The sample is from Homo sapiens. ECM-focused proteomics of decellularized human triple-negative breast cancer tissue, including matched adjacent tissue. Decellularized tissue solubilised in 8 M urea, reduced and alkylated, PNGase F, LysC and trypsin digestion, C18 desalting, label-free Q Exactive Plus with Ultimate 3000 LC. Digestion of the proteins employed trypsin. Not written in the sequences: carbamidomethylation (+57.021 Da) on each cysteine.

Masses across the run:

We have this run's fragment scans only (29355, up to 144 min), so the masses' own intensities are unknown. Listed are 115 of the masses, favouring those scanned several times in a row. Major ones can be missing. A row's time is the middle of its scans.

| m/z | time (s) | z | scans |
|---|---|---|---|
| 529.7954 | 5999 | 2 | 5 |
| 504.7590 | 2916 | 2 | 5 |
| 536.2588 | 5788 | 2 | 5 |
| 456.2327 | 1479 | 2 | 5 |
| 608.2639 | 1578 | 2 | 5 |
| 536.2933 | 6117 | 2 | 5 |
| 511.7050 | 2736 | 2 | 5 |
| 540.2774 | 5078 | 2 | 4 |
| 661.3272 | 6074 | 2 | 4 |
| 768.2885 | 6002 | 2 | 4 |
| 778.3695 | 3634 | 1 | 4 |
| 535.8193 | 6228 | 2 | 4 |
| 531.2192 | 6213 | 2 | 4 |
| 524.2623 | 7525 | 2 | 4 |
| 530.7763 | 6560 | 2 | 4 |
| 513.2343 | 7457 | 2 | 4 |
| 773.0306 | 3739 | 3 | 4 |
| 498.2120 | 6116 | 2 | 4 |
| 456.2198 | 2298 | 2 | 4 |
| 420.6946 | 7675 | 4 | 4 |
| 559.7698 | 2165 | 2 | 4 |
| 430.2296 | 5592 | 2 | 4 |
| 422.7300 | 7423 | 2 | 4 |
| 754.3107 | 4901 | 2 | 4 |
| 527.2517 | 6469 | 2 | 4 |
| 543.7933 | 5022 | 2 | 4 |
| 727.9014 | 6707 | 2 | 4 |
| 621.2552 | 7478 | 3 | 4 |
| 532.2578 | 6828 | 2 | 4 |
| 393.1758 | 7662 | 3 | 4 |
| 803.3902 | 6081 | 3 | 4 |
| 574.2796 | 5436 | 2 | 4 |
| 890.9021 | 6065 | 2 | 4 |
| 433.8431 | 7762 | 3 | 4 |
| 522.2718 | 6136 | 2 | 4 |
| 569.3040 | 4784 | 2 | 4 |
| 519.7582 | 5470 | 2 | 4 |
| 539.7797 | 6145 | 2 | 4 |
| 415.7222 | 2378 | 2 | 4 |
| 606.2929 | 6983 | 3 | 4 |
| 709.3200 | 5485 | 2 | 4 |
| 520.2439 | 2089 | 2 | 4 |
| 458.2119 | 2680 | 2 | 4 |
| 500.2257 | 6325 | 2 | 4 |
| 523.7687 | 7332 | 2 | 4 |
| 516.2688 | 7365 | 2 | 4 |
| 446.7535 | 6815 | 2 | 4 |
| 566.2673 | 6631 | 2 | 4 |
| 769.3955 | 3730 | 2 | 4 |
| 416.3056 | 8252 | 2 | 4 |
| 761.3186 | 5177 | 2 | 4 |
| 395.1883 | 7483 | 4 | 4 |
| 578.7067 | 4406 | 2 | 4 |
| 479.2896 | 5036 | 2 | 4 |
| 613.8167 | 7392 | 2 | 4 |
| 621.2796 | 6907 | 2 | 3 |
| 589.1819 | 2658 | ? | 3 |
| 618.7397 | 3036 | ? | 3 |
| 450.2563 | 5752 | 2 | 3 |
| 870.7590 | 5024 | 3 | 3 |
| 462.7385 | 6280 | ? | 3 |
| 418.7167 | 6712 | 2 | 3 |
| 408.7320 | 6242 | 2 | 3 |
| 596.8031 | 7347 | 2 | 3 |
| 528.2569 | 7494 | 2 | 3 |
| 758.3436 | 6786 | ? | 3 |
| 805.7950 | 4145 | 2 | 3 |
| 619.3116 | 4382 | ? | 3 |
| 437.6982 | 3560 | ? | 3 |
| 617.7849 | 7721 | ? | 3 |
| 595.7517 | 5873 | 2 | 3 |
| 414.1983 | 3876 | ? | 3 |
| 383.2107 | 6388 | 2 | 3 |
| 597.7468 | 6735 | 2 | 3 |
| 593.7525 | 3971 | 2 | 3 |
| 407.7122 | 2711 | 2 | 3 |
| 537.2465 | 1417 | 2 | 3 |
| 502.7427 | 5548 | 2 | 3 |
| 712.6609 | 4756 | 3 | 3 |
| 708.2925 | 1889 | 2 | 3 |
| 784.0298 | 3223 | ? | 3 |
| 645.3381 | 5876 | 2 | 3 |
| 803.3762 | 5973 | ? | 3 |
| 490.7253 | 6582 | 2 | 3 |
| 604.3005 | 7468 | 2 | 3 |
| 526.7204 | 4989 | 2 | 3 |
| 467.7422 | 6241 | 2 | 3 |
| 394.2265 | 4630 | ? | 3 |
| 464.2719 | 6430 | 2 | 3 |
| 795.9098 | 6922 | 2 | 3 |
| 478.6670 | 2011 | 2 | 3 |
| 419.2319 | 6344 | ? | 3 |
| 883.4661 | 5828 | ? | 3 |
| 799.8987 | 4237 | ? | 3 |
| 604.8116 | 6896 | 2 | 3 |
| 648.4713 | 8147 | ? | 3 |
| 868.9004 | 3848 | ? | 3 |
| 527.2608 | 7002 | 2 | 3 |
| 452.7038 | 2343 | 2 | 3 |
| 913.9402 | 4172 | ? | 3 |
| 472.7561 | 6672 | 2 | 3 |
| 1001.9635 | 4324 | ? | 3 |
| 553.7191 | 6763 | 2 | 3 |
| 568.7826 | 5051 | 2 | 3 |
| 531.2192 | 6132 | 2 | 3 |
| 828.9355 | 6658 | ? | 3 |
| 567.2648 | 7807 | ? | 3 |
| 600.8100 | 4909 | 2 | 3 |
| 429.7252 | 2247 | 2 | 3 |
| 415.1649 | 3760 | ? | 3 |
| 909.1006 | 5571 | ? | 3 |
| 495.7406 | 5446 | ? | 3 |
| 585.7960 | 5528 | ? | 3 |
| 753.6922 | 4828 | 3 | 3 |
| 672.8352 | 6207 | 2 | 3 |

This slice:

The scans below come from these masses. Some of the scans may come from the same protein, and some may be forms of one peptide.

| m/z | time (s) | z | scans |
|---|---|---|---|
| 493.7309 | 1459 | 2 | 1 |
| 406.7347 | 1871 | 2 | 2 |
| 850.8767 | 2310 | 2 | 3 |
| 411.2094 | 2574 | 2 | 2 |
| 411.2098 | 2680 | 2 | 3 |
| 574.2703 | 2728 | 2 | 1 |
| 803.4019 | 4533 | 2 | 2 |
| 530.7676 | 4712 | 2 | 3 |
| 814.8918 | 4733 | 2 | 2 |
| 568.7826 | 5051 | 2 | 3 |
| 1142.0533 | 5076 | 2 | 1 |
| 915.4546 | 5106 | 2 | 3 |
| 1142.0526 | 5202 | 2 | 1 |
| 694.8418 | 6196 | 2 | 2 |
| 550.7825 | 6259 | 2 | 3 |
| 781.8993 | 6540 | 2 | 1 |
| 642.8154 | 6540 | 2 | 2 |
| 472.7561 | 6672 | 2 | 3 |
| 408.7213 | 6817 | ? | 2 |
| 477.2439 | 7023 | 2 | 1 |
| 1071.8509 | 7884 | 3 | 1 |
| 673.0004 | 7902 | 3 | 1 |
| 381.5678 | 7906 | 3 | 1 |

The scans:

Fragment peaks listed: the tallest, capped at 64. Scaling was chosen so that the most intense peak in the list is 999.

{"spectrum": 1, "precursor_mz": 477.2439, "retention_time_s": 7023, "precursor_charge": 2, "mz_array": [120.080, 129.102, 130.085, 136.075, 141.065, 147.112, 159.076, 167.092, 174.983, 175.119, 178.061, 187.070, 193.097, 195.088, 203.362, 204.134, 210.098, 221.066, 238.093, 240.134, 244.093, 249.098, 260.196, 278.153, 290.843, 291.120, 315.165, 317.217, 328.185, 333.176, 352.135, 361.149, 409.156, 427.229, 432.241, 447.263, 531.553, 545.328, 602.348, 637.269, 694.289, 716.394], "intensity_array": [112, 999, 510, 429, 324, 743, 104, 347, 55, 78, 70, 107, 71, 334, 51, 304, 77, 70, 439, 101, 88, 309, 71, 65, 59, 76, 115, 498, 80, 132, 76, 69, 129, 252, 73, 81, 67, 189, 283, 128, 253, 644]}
Top hit: [+43.0058]-GHNGLDGLK
Certainty: fairly confident
Protein: Collagen alpha-2(I) chain (COL1A2, P08123)
Peak assignments:
129.102	y1-H2O
130.085	y1-NH3
147.112	y1
210.098	a2
238.093	b2
260.196	y2
317.217	y3
352.135	b3
409.156	b4
427.229	y8++
432.241	y4
545.328	y5
602.348	y6
637.269	b6
694.289	b7
716.394	y7

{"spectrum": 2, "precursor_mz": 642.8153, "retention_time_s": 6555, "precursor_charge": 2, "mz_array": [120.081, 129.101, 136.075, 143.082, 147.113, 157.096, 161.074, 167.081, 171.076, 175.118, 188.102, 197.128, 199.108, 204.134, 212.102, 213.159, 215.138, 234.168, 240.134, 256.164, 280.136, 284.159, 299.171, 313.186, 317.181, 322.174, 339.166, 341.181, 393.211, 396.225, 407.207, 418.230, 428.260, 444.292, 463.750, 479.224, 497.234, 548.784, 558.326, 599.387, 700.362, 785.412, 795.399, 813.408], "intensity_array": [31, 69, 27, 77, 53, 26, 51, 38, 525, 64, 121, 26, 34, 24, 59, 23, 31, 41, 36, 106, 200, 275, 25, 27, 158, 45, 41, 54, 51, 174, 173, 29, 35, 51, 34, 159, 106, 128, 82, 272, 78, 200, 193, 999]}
Top hit: GMP[+15.9949]GLP[+15.9949]GPAGTP[+15.9949]GK
Certainty: leaning
Protein: Collagen alpha-2(V) chain (COL5A2, P05997), if the peptide is right
Peak assignments:
129.101	y1-H2O
147.113	y1
161.074	a2
204.134	y2
284.159	internal-P[+15.9949]GL
299.171	y3-H2O
317.181	y3
322.174	y7++
339.166	internal-P[+15.9949]GPA
341.181	internal-GLP[+15.9949]G
407.207	y9++
418.230	y4
463.750	y10++
497.234	internal-P[+15.9949]GPAGT
548.784	y12++
700.362	y8
795.399	y9-H2O
813.408	y9

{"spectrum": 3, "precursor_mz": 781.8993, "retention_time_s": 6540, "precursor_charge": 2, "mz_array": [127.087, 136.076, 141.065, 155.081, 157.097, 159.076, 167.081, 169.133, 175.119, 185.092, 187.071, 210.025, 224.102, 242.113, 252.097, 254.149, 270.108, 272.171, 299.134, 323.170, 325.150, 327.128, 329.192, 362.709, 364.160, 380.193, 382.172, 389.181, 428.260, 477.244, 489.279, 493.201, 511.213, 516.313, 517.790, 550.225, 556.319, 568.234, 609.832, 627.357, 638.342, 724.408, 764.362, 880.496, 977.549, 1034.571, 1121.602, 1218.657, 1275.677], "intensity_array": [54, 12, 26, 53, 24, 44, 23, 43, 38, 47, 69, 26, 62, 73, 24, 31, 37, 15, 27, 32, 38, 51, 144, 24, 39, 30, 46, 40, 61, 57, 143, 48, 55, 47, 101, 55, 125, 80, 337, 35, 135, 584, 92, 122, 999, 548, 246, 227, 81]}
Top hit: GETGPSGPVGPAGAVGPR
Certainty: confident
Protein: Collagen alpha-2(I) chain (COL1A2, P08123)
Peak assignments:
127.087	internal-GP-CO
155.081	internal-GP
157.097	internal-VG
159.076	a2
167.081	internal-PS-H2O
175.119	y1
185.092	internal-PS
187.071	b2
224.102	internal-GPS-H2O
242.113	internal-GPS
254.149	internal-GPV
270.108	b3-H2O
272.171	y2
299.134	internal-GPSG
327.128	b4-H2O
329.192	y3
428.260	y4
489.279	y11++
511.213	b6-H2O
517.790	y12++
556.319	y6
568.234	b7-H2O
609.832	y14++
627.357	y7
638.342	y15++
724.408	y8
764.362	b9-H2O
880.496	y10
977.549	y11
1034.571	y12
1121.602	y13
1218.657	y14
1275.677	y15

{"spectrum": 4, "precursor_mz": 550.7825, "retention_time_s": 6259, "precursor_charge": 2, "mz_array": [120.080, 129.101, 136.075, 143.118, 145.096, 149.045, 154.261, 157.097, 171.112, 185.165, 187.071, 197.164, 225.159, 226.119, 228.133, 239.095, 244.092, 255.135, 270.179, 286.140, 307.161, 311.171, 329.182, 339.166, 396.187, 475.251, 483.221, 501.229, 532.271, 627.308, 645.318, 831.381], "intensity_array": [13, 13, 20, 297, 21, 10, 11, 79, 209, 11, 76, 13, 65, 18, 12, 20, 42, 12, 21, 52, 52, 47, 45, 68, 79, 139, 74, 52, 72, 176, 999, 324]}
Top hit: GLVGEP[+15.9949]GP[+15.9949]AGSK
Certainty: tentative
Protein: Collagen alpha-2(I) chain (COL1A2, P08123), if the peptide is right
Peak assignments:
129.101	y1-H2O
143.118	a2
157.097	internal-VG
171.112	b2
187.071	internal-GE
270.179	b3
286.140	internal-VGE
475.251	y5
532.271	y6
627.308	y7-H2O
645.318	y7
831.381	y9

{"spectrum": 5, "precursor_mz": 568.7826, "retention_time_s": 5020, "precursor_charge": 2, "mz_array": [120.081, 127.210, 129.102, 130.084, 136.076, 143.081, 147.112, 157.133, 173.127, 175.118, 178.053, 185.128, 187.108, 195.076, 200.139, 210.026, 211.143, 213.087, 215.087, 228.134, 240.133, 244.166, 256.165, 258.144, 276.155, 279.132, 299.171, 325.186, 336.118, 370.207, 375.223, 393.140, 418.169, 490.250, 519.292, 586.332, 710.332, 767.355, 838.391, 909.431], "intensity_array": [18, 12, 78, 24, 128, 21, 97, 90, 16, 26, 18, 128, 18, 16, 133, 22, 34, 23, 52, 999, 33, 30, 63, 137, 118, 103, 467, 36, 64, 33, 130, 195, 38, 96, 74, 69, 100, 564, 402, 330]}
Top hit: [+43.0058]-ALAAGGYDVEK
Certainty: fairly confident
Protein: Histone H1.5 (H1-5, P16401)
Peak assignments:
129.102	y1-H2O
130.084	y1-NH3
136.076	imm(Y)
143.081	internal-AA
147.112	y1
157.133	internal-LA-CO
185.128	internal-LA
200.139	a2
228.134	b2
256.165	internal-LAA
258.144	y2-H2O
276.155	y2
299.171	b3
336.118	internal-GYD
370.207	b4
375.223	y3
393.140	internal-GGYD
490.250	y4
710.332	y6
767.355	y7
838.391	y8
909.431	y9

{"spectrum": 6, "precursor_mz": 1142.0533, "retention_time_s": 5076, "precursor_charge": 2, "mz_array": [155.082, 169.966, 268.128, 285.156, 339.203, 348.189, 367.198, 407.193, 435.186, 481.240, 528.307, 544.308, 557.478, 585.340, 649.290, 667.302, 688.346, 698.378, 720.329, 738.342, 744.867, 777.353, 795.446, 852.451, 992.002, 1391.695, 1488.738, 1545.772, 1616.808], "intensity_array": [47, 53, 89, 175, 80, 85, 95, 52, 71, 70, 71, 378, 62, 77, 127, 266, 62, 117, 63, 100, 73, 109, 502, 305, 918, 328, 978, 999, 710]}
Top hit: GEGGPP[+15.9949]GVAGPP[+15.9949]GGSGPAGPP[+15.9949]GPQGVK
Certainty: doubtful
Protein: Collagen alpha-1(III) chain (COL3A1, P02461), if the peptide is right
Peak assignments:
155.082	internal-GP
268.128	internal-GPP[+15.9949]
285.156	internal-QGV
367.198	internal-PP[+15.9949]GV
528.307	y5
585.340	y6
649.290	b8-H2O
667.302	b8
698.378	y7
720.329	b9-H2O
738.342	b9
744.867	y17++
777.353	b10-H2O
795.446	y8
852.451	y9
992.002	y23++
1391.695	y16
1488.738	y17
1545.772	y18
1616.808	y19

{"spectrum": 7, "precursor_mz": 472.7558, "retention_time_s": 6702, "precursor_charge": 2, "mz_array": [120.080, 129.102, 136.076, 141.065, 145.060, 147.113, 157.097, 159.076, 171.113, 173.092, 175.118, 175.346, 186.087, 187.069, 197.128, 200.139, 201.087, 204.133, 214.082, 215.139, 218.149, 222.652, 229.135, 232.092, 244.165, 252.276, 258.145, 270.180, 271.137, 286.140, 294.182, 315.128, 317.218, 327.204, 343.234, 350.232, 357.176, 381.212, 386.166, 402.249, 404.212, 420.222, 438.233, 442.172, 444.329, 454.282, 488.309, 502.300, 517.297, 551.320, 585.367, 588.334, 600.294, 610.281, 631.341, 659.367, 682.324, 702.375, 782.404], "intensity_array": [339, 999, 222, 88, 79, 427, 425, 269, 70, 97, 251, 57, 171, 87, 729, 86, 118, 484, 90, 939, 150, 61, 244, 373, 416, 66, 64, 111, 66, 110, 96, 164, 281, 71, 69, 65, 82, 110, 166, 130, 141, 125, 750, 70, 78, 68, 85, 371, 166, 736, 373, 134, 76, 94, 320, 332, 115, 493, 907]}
Top hit: [+43.0058]-LEAALGEAK
Certainty: fairly confident
Protein: Prelamin-A/C (LMNA, P02545)
Peak assignments:
129.102	a1
147.113	y1
157.097	b1
200.139	y2-H2O
218.149	y2
258.145	a2
286.140	b2
357.176	b3
404.212	y4
517.297	y5
588.334	y6
659.367	y7

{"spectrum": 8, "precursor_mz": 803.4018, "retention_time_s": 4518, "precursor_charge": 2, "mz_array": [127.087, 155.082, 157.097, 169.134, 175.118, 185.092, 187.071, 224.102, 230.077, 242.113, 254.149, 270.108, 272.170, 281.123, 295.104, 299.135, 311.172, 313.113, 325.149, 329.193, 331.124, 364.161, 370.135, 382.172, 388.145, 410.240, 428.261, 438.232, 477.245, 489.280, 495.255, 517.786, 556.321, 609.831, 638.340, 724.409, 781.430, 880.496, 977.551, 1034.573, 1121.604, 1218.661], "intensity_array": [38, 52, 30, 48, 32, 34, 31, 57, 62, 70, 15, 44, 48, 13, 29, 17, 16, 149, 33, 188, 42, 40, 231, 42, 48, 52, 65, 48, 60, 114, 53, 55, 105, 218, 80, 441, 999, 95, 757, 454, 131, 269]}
Compared with scan 3, the neutral mass is about 43.00 Da heavier. Recurring here: scan 3's y11, y11++, y12, y12++, y13, y14, y14++ and y15++. Moved by the same mass: scan 3's b2 to 230.077.
Top hit: [+43.0058]-GETGPSGPVGPAGAVGPR
Certainty: leaning
Protein: Collagen alpha-2(I) chain (COL1A2, P08123), if the peptide is right
Peak assignments:
127.087	internal-GP-CO
155.082	internal-GP
157.097	internal-VG
175.118	y1
185.092	internal-PS
224.102	internal-GPS-H2O
230.077	b2
242.113	internal-GPS
254.149	internal-GPV
272.170	y2
299.135	internal-GPSG
311.172	internal-GPVG
313.113	b3-H2O
329.193	y3
331.124	b3
370.135	b4-H2O
388.145	b4
428.261	y4
438.232	internal-PSGPV
489.280	y11++
495.255	internal-PSGPVG
517.786	y12++
556.321	y6
609.831	y14++
638.340	y15++
724.409	y8
781.430	y9
880.496	y10
977.551	y11
1034.573	y12
1121.604	y13
1218.661	y14

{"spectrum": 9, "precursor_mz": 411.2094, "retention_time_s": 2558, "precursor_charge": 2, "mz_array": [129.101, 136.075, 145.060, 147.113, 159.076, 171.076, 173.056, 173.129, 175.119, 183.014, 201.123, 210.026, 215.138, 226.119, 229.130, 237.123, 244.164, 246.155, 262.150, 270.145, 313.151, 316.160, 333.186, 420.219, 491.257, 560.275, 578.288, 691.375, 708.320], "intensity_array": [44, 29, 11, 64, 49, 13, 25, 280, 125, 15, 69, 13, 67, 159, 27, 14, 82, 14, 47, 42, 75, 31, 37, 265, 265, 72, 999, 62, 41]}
Top hit: KEGSSASR
Certainty: confident
Protein: Isoform 1 of Adhesion G protein-coupled receptor A1 (ADGRA1, Q86SQ6-1)
Peak assignments:
175.119	y1
262.150	y2
316.160	y3-NH3
333.186	y3
420.219	y4

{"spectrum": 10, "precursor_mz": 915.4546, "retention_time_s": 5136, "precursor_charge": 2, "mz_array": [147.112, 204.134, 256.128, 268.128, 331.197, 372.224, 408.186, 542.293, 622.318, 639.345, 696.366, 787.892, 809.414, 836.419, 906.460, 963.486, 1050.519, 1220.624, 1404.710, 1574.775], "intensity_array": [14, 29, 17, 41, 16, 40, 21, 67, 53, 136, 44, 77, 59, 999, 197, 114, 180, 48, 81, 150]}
Top hit: TGPP[+15.9949]GPSGISGPP[+15.9949]GPP[+15.9949]GPAGK
Certainty: leaning
Protein: Collagen alpha-2(I) chain (COL1A2, P08123), if the peptide is right
Peak assignments:
147.112	y1
204.134	y2
256.128	b3
268.128	internal-GPP[+15.9949]
372.224	y4
408.186	b5-H2O
542.293	y6
622.318	y7-NH3
639.345	y7
696.366	y8
787.892	y18++
809.414	y9
836.419	y19++
906.460	y10
963.486	y11
1050.519	y12
1220.624	y14
1404.710	y16
1574.775	y18

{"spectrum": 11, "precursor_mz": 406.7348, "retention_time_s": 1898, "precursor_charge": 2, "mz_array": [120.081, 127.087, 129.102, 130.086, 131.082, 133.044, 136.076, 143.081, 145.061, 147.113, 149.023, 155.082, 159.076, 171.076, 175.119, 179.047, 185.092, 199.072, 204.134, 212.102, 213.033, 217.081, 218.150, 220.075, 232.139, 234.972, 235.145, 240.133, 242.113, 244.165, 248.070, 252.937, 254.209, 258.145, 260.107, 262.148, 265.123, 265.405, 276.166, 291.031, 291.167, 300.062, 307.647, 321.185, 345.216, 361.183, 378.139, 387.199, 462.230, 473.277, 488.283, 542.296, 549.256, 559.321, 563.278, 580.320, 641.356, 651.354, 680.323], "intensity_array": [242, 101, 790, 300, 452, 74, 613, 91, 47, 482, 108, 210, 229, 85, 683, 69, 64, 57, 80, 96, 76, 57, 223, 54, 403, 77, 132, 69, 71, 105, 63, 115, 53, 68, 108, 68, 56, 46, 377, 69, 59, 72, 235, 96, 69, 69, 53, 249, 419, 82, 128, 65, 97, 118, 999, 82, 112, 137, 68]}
Top hit: unassigned

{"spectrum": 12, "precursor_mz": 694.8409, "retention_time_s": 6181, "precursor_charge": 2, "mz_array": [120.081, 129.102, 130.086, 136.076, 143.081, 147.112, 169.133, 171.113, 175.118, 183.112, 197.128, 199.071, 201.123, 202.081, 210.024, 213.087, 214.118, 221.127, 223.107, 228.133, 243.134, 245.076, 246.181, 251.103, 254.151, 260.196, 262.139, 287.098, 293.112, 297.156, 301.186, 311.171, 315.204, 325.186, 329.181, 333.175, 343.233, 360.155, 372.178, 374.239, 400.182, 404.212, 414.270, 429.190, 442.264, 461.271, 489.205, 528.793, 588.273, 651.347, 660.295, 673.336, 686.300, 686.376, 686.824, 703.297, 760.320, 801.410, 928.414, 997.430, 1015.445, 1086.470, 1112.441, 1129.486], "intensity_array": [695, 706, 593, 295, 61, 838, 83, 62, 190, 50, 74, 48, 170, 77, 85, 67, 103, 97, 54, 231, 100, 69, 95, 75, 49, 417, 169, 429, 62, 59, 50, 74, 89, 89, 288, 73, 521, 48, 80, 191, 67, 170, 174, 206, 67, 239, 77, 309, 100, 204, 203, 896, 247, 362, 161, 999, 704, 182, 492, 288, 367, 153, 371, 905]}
Top hit: [+43.0058]-SSDRVDGPASNLK
Certainty: fairly confident
Protein: Collagen alpha-3(VI) chain (COL6A3, P12111)
Peak assignments:
129.102	y1-H2O
130.086	y1-NH3
147.112	y1
202.081	internal-SN
228.133	internal-NL
260.196	y2
374.239	y3
429.190	b8++
461.271	y4
489.205	b4
528.793	y10++
588.273	b5
686.376	y7
703.297	b6
760.320	b7
801.410	y8
928.414	b9
997.430	b10-H2O
1015.445	b10
1129.486	b11

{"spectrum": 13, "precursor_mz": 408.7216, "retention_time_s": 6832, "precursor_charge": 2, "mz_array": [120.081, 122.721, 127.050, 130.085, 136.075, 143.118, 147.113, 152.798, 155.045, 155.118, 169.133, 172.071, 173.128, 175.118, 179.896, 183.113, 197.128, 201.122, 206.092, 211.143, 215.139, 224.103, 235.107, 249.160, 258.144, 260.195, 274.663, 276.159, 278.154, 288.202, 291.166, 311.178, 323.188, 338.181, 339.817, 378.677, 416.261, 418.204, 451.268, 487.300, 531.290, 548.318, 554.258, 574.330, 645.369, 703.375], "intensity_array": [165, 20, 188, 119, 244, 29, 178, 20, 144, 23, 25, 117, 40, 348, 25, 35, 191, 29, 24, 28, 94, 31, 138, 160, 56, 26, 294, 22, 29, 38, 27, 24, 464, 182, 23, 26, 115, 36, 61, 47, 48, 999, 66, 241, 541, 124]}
Top hit: GNPPIYR
Certainty: confident
Protein: Complement C5 (C5, P01031)
Peak assignments:
136.075	imm(Y)
155.045	b2-NH3
172.071	b2
175.118	y1
211.143	internal-PI
274.663	y4++
323.188	y5++
338.181	y2
451.268	y3
531.290	y4-NH3
548.318	y4
645.369	y5

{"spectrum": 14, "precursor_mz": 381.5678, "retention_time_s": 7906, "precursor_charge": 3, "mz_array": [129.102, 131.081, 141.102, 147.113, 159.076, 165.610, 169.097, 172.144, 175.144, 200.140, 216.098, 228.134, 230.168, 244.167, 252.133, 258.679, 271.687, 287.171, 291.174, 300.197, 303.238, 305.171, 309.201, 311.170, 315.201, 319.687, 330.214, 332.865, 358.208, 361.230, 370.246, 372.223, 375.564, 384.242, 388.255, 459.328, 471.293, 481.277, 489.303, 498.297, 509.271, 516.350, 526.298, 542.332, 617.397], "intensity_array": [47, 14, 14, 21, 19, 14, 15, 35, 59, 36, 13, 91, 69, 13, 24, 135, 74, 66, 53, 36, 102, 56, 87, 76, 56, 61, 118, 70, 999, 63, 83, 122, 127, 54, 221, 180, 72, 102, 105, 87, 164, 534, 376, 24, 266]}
Top hit: no confident match

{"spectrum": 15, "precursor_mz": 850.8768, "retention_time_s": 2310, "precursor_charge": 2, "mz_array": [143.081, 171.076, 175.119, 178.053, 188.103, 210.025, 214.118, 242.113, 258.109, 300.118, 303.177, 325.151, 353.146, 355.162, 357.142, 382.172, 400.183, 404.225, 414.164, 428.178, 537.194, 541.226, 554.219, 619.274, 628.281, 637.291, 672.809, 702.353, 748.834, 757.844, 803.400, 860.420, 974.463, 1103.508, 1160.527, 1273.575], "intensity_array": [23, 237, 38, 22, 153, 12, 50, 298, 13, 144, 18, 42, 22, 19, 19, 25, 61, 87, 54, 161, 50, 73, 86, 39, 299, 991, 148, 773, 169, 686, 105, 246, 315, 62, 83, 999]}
Top hit: GEP[+15.9949]GAP[+15.9949]GENGTP[+15.9949]GQTGAR
Certainty: leaning
Protein: Collagen alpha-2(I) chain (COL1A2, P08123), if the peptide is right
Peak assignments:
143.081	internal-P[+15.9949]G-CO
171.076	internal-P[+15.9949]G
175.119	y1
242.113	internal-P[+15.9949]GA
300.118	b3
303.177	y3
355.162	internal-P[+15.9949]GAP[+15.9949]
357.142	b4
400.183	a5
404.225	y4
414.164	internal-P[+15.9949]GEN
428.178	b5
541.226	b6
628.281	y13-H2O++
637.291	y13++
672.809	y14++
702.353	y7
748.834	y16-H2O++
757.844	y16++
803.400	y8
860.420	y9
974.463	y10
1103.508	y11
1160.527	y12
1273.575	y13

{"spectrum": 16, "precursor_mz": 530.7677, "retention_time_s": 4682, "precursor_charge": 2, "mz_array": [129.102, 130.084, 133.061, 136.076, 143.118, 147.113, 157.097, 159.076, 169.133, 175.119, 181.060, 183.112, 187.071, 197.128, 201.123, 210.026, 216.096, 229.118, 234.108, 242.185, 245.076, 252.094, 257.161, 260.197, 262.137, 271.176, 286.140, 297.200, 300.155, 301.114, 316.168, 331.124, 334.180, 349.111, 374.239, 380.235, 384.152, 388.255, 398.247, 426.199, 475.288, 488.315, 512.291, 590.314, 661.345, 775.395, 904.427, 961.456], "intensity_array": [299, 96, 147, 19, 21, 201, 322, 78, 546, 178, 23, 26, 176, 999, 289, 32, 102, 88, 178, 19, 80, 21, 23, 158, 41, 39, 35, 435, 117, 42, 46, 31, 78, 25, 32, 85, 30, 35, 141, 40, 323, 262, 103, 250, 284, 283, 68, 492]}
Top hit: VGENADSQIK
Certainty: confident
Protein: Histone H1.0 (H1-0, P07305)
Peak assignments:
129.102	a2
130.084	y1-NH3
147.113	y1
157.097	b2
242.185	y2-H2O
260.197	y2
286.140	b3
301.114	internal-GEN
331.124	internal-DSQ
388.255	y3
475.288	y4
590.314	y5
661.345	y6
775.395	y7
961.456	y9

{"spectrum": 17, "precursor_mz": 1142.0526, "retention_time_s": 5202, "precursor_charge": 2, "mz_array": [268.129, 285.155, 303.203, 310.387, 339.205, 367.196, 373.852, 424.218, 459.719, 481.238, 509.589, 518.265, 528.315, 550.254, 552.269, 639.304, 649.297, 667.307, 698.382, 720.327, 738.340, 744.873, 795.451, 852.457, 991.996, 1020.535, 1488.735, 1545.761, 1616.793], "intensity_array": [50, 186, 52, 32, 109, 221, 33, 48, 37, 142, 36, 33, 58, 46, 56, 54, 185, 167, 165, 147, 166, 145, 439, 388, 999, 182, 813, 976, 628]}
Top hit: GEGGPP[+15.9949]GVAGPP[+15.9949]GGSGPAGPP[+15.9949]GPQGVK
Certainty: doubtful
Protein: Collagen alpha-1(III) chain (COL3A1, P02461), if the peptide is right
Peak assignments:
268.129	internal-GPP[+15.9949]
285.155	internal-QGV
303.203	y3
367.196	internal-PP[+15.9949]GV
528.315	y5
639.304	a8
649.297	b8-H2O
667.307	b8
698.382	y7
720.327	b9-H2O
738.340	b9
744.873	y17++
852.457	y9
991.996	y23++
1020.535	y11
1488.735	y17
1545.761	y18
1616.793	y19

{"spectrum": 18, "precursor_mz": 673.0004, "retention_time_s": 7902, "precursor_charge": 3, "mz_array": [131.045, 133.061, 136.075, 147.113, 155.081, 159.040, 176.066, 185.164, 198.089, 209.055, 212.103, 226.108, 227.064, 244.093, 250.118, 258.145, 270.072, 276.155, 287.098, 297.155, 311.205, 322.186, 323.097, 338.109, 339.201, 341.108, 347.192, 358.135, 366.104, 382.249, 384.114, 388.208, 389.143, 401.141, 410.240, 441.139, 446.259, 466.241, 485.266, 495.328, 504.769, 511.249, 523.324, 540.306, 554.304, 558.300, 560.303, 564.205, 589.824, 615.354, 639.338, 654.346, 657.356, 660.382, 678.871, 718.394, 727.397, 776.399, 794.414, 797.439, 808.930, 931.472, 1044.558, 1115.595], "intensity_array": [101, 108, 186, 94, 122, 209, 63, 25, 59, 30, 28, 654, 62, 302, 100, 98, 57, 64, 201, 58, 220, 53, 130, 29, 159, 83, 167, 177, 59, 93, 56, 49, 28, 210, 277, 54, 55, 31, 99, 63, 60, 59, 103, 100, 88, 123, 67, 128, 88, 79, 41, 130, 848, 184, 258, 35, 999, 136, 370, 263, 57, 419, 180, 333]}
Top hit: [+43.0058]-DQNYPGAIAIHHPNVAEK
Certainty: fairly confident
Protein: Protease 1 (P15636, Achromobacter lyticus), a common contaminant
Peak assignments:
131.045	a1
136.075	imm(Y)
147.113	y1
155.081	internal-PG
159.040	b1
212.103	internal-PN
258.145	y2-H2O
270.072	b2-NH3
276.155	y2
287.098	b2
322.186	internal-AIH
339.201	internal-PGAI
347.192	y3
384.114	b3-NH3
388.208	internal-IHH
401.141	b3
410.240	internal-PGAIA
446.259	y4
466.241	y8++
511.249	internal-PNVAE
523.324	internal-PGAIAI
558.300	y10++
560.303	y5
564.205	b4
657.356	y6
678.871	y13++
718.394	y14-H2O++
727.397	y14++
776.399	y7-H2O
794.414	y7
808.930	y15++
931.472	y8
1044.558	y9
1115.595	y10

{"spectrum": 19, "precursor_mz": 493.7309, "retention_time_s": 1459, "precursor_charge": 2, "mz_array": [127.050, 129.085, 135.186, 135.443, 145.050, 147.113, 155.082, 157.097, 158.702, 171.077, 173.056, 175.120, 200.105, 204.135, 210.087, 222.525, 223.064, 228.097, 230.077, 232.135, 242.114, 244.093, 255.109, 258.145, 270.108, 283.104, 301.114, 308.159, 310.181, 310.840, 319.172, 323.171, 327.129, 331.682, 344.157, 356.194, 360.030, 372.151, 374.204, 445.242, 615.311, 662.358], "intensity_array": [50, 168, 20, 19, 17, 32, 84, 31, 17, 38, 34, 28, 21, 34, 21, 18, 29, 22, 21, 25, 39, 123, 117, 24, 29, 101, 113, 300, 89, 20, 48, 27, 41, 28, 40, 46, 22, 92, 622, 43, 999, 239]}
Top hit: GDAGAP[+15.9949]GAP[+15.9949]GGK
Certainty: leaning
Protein: Collagen alpha-1(III) chain (COL3A1, P02461), if the peptide is right
Peak assignments:
147.113	y1
171.077	internal-P[+15.9949]G
173.056	b2
200.105	internal-AGA
204.135	y2
228.097	internal-P[+15.9949]GG
242.114	internal-GAP[+15.9949]
244.093	b3
283.104	b4-H2O
301.114	b4
308.159	y7++
344.157	a5
356.194	y4-H2O
372.151	b5
374.204	y4
445.242	y5
615.311	y7

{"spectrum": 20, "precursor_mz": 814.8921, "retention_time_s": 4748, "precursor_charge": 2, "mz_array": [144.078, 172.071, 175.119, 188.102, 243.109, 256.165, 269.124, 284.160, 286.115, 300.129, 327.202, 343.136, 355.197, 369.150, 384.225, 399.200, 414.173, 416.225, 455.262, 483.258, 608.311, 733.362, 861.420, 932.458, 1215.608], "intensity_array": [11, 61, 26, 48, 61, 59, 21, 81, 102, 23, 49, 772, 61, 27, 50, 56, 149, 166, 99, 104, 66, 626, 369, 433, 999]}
Top hit: unidentified

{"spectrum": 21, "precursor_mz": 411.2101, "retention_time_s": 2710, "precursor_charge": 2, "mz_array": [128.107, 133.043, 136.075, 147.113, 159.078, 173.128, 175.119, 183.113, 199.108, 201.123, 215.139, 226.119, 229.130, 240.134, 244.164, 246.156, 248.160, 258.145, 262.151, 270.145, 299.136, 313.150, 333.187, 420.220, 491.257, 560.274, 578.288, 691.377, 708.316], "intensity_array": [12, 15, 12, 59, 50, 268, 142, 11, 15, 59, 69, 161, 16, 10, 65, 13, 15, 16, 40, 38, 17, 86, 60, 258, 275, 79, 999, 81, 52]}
Same precursor as scan 9, but 3 min later. Shared peaks include that scan's y1, y2, y3 and y4.
Top hit: KEGSSASR
Certainty: confident
Protein: Isoform 1 of Adhesion G protein-coupled receptor A1 (ADGRA1, Q86SQ6-1)
Peak assignments:
175.119	y1
240.134	b2-H2O
258.145	b2
262.151	y2
333.187	y3
420.220	y4

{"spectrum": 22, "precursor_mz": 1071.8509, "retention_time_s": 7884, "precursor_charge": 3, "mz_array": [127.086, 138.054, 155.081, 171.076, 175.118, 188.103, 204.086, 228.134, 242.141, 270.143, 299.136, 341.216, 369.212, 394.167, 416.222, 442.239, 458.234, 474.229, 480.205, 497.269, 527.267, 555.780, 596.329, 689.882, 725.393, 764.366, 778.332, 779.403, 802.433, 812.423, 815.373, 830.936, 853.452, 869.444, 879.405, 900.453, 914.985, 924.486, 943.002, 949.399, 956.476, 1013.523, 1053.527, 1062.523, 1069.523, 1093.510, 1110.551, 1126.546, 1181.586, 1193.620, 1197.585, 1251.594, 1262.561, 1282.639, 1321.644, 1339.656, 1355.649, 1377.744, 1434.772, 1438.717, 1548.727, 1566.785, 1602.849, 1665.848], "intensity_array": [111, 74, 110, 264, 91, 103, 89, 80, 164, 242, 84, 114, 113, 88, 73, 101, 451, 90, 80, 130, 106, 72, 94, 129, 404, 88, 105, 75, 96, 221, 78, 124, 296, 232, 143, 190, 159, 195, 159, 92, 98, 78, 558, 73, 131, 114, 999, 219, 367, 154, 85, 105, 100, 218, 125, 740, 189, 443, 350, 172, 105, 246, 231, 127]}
Top hit: no reliable match

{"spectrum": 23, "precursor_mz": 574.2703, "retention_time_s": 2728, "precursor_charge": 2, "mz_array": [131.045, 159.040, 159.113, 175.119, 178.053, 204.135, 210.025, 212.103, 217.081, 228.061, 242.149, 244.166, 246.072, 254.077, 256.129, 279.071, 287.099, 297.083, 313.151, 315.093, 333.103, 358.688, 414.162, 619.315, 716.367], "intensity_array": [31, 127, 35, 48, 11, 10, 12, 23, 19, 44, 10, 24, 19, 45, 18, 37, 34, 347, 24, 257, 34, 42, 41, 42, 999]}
Top hit: [+43.0058]-DSSVPNTGTAR
Certainty: fairly confident
Protein: Complement C5 (C5, P01031)
Peak assignments:
131.045	a1
159.040	b1
175.119	y1
212.103	internal-PN
228.061	b2-H2O
246.072	b2
313.151	internal-PNT
315.093	b3-H2O
333.103	b3
358.688	y7++
414.162	b4-H2O
619.315	y6
716.367	y7

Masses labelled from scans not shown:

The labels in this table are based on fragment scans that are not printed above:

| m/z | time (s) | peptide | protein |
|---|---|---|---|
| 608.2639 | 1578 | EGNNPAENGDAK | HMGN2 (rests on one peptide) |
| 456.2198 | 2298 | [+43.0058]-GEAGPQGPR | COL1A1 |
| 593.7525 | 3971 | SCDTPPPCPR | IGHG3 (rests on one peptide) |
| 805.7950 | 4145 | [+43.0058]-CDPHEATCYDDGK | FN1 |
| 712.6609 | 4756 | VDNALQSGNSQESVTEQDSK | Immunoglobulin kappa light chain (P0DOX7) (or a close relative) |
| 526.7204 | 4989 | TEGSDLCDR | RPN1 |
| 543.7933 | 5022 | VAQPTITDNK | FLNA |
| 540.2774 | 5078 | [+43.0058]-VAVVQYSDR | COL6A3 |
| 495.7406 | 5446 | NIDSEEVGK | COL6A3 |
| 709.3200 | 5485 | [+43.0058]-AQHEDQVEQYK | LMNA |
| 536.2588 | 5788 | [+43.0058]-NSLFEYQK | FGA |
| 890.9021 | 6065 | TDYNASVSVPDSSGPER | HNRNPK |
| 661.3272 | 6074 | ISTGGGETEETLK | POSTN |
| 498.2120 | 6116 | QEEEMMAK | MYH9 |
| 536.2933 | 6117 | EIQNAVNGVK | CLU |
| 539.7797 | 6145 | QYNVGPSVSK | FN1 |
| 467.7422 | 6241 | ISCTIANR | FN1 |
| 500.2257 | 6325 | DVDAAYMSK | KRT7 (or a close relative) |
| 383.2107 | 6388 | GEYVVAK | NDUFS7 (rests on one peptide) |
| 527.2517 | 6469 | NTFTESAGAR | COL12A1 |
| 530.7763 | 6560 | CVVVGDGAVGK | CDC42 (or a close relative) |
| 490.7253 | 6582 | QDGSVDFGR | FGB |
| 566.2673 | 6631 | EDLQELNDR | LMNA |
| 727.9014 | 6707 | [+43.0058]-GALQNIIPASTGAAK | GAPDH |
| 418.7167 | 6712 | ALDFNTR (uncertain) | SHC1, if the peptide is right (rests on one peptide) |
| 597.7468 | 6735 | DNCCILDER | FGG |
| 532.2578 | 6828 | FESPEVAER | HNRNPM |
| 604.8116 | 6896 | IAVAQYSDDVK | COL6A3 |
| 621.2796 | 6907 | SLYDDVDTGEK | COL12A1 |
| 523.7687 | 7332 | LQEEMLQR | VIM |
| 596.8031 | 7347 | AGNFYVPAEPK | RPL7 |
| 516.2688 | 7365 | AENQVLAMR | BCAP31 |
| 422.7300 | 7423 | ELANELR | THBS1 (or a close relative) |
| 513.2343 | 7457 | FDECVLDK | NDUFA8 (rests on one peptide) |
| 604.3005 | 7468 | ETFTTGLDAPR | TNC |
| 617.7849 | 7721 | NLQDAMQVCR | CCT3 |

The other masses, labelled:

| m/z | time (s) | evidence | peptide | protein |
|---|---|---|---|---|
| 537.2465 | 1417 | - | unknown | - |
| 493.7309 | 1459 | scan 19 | GDAGAP[+15.9949]GAP[+15.9949]GGK (uncertain) | COL3A1, if the peptide is right |
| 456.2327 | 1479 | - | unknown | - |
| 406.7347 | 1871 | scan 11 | unknown | - |
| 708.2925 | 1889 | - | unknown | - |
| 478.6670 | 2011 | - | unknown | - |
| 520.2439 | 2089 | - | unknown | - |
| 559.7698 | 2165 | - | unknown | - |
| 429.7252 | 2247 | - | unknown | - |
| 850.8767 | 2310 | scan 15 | GEP[+15.9949]GAP[+15.9949]GENGTP[+15.9949]GQTGAR (uncertain) | COL1A2, if the peptide is right |
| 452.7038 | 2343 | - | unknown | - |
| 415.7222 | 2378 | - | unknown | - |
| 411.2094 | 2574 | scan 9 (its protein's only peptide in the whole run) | KEGSSASR | ADGRA1 (rests on one peptide) |
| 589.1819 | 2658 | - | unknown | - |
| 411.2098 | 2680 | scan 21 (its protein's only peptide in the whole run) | KEGSSASR | ADGRA1 (rests on one peptide) |
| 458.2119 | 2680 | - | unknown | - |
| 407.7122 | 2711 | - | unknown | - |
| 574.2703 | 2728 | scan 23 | [+43.0058]-DSSVPNTGTAR | C5 |
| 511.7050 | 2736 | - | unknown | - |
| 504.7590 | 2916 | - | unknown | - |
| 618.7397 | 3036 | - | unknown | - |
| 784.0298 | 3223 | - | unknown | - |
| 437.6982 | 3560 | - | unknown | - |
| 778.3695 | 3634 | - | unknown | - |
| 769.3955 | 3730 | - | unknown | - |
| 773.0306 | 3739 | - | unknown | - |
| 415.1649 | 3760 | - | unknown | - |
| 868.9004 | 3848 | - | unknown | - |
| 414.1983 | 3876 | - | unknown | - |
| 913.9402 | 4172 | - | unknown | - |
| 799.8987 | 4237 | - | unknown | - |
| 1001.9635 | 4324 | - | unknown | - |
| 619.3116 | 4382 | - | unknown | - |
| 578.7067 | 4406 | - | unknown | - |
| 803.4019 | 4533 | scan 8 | [+43.0058]-GETGPSGPVGPAGAVGPR (uncertain) | COL1A2, if the peptide is right |
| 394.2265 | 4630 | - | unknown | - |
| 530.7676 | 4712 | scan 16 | VGENADSQIK | H1-0 |
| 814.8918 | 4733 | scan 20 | unknown | - |
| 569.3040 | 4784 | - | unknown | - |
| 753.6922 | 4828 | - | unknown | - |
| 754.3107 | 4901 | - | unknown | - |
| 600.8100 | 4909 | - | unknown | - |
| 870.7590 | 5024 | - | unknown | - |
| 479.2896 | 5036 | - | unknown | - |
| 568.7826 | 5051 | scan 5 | [+43.0058]-ALAAGGYDVEK | H1-5 |
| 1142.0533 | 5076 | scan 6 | GEGGPP[+15.9949]GVAGPP[+15.9949]GGSGPAGPP[+15.9949]GPQGVK (only a guess) | COL3A1, if the peptide is right |
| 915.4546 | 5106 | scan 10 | TGPP[+15.9949]GPSGISGPP[+15.9949]GPP[+15.9949]GPAGK (uncertain) | COL1A2, if the peptide is right |
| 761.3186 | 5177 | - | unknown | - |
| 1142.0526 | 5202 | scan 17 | GEGGPP[+15.9949]GVAGPP[+15.9949]GGSGPAGPP[+15.9949]GPQGVK (only a guess) | COL3A1, if the peptide is right |
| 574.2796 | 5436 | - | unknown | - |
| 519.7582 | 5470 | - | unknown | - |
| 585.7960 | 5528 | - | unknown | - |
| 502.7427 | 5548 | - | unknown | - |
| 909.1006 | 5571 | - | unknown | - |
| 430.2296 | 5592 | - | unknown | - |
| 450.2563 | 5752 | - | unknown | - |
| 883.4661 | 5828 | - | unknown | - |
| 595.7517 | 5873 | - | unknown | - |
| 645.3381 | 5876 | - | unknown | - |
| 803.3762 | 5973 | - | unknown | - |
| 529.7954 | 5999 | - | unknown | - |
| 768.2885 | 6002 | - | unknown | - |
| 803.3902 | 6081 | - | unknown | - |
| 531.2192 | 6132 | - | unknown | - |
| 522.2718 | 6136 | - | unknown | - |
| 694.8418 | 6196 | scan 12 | [+43.0058]-SSDRVDGPASNLK | COL6A3 |
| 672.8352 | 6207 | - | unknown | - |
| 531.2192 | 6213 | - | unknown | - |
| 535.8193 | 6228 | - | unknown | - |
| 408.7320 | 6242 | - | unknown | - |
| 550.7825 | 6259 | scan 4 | GLVGEP[+15.9949]GP[+15.9949]AGSK (only a guess) | COL1A2, if the peptide is right |
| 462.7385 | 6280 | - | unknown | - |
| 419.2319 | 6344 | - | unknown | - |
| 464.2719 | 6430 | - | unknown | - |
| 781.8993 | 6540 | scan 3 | GETGPSGPVGPAGAVGPR | COL1A2 |
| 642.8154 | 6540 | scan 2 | GMP[+15.9949]GLP[+15.9949]GPAGTP[+15.9949]GK (uncertain) | COL5A2, if the peptide is right |
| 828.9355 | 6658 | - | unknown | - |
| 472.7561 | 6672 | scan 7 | [+43.0058]-LEAALGEAK | LMNA |
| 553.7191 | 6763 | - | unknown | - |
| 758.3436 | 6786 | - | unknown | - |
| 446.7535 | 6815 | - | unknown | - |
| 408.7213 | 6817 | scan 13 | GNPPIYR | C5 |
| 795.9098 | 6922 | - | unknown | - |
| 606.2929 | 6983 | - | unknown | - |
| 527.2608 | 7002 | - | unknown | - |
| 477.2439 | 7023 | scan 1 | [+43.0058]-GHNGLDGLK | COL1A2 |
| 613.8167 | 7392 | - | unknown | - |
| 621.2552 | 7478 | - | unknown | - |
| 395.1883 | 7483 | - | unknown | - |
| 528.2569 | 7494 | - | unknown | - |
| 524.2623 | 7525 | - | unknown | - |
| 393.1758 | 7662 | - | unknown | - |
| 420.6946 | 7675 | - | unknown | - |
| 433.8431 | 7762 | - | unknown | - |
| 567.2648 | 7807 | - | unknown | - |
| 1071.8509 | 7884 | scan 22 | unknown | - |
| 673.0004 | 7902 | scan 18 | [+43.0058]-DQNYPGAIAIHHPNVAEK | Protease 1 (P15636) of Achromobacter lyticus, a contaminant |
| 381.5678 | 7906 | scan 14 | unknown | - |
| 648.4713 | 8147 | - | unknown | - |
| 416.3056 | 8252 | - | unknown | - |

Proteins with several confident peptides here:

- Scans 1 and 3: 2 peptides of Collagen alpha-2(I) chain (COL1A2, P08123). These scans cover residues 181-189 and 979-996 of its 1366 residues. Scans 4, 8, 10 and 15 may belong here too.
- Scans 13 and 23: 2 peptides of Complement C5 (C5, P01031). These scans cover residues 1220-1226 and 1236-1246 of its 1676 residues.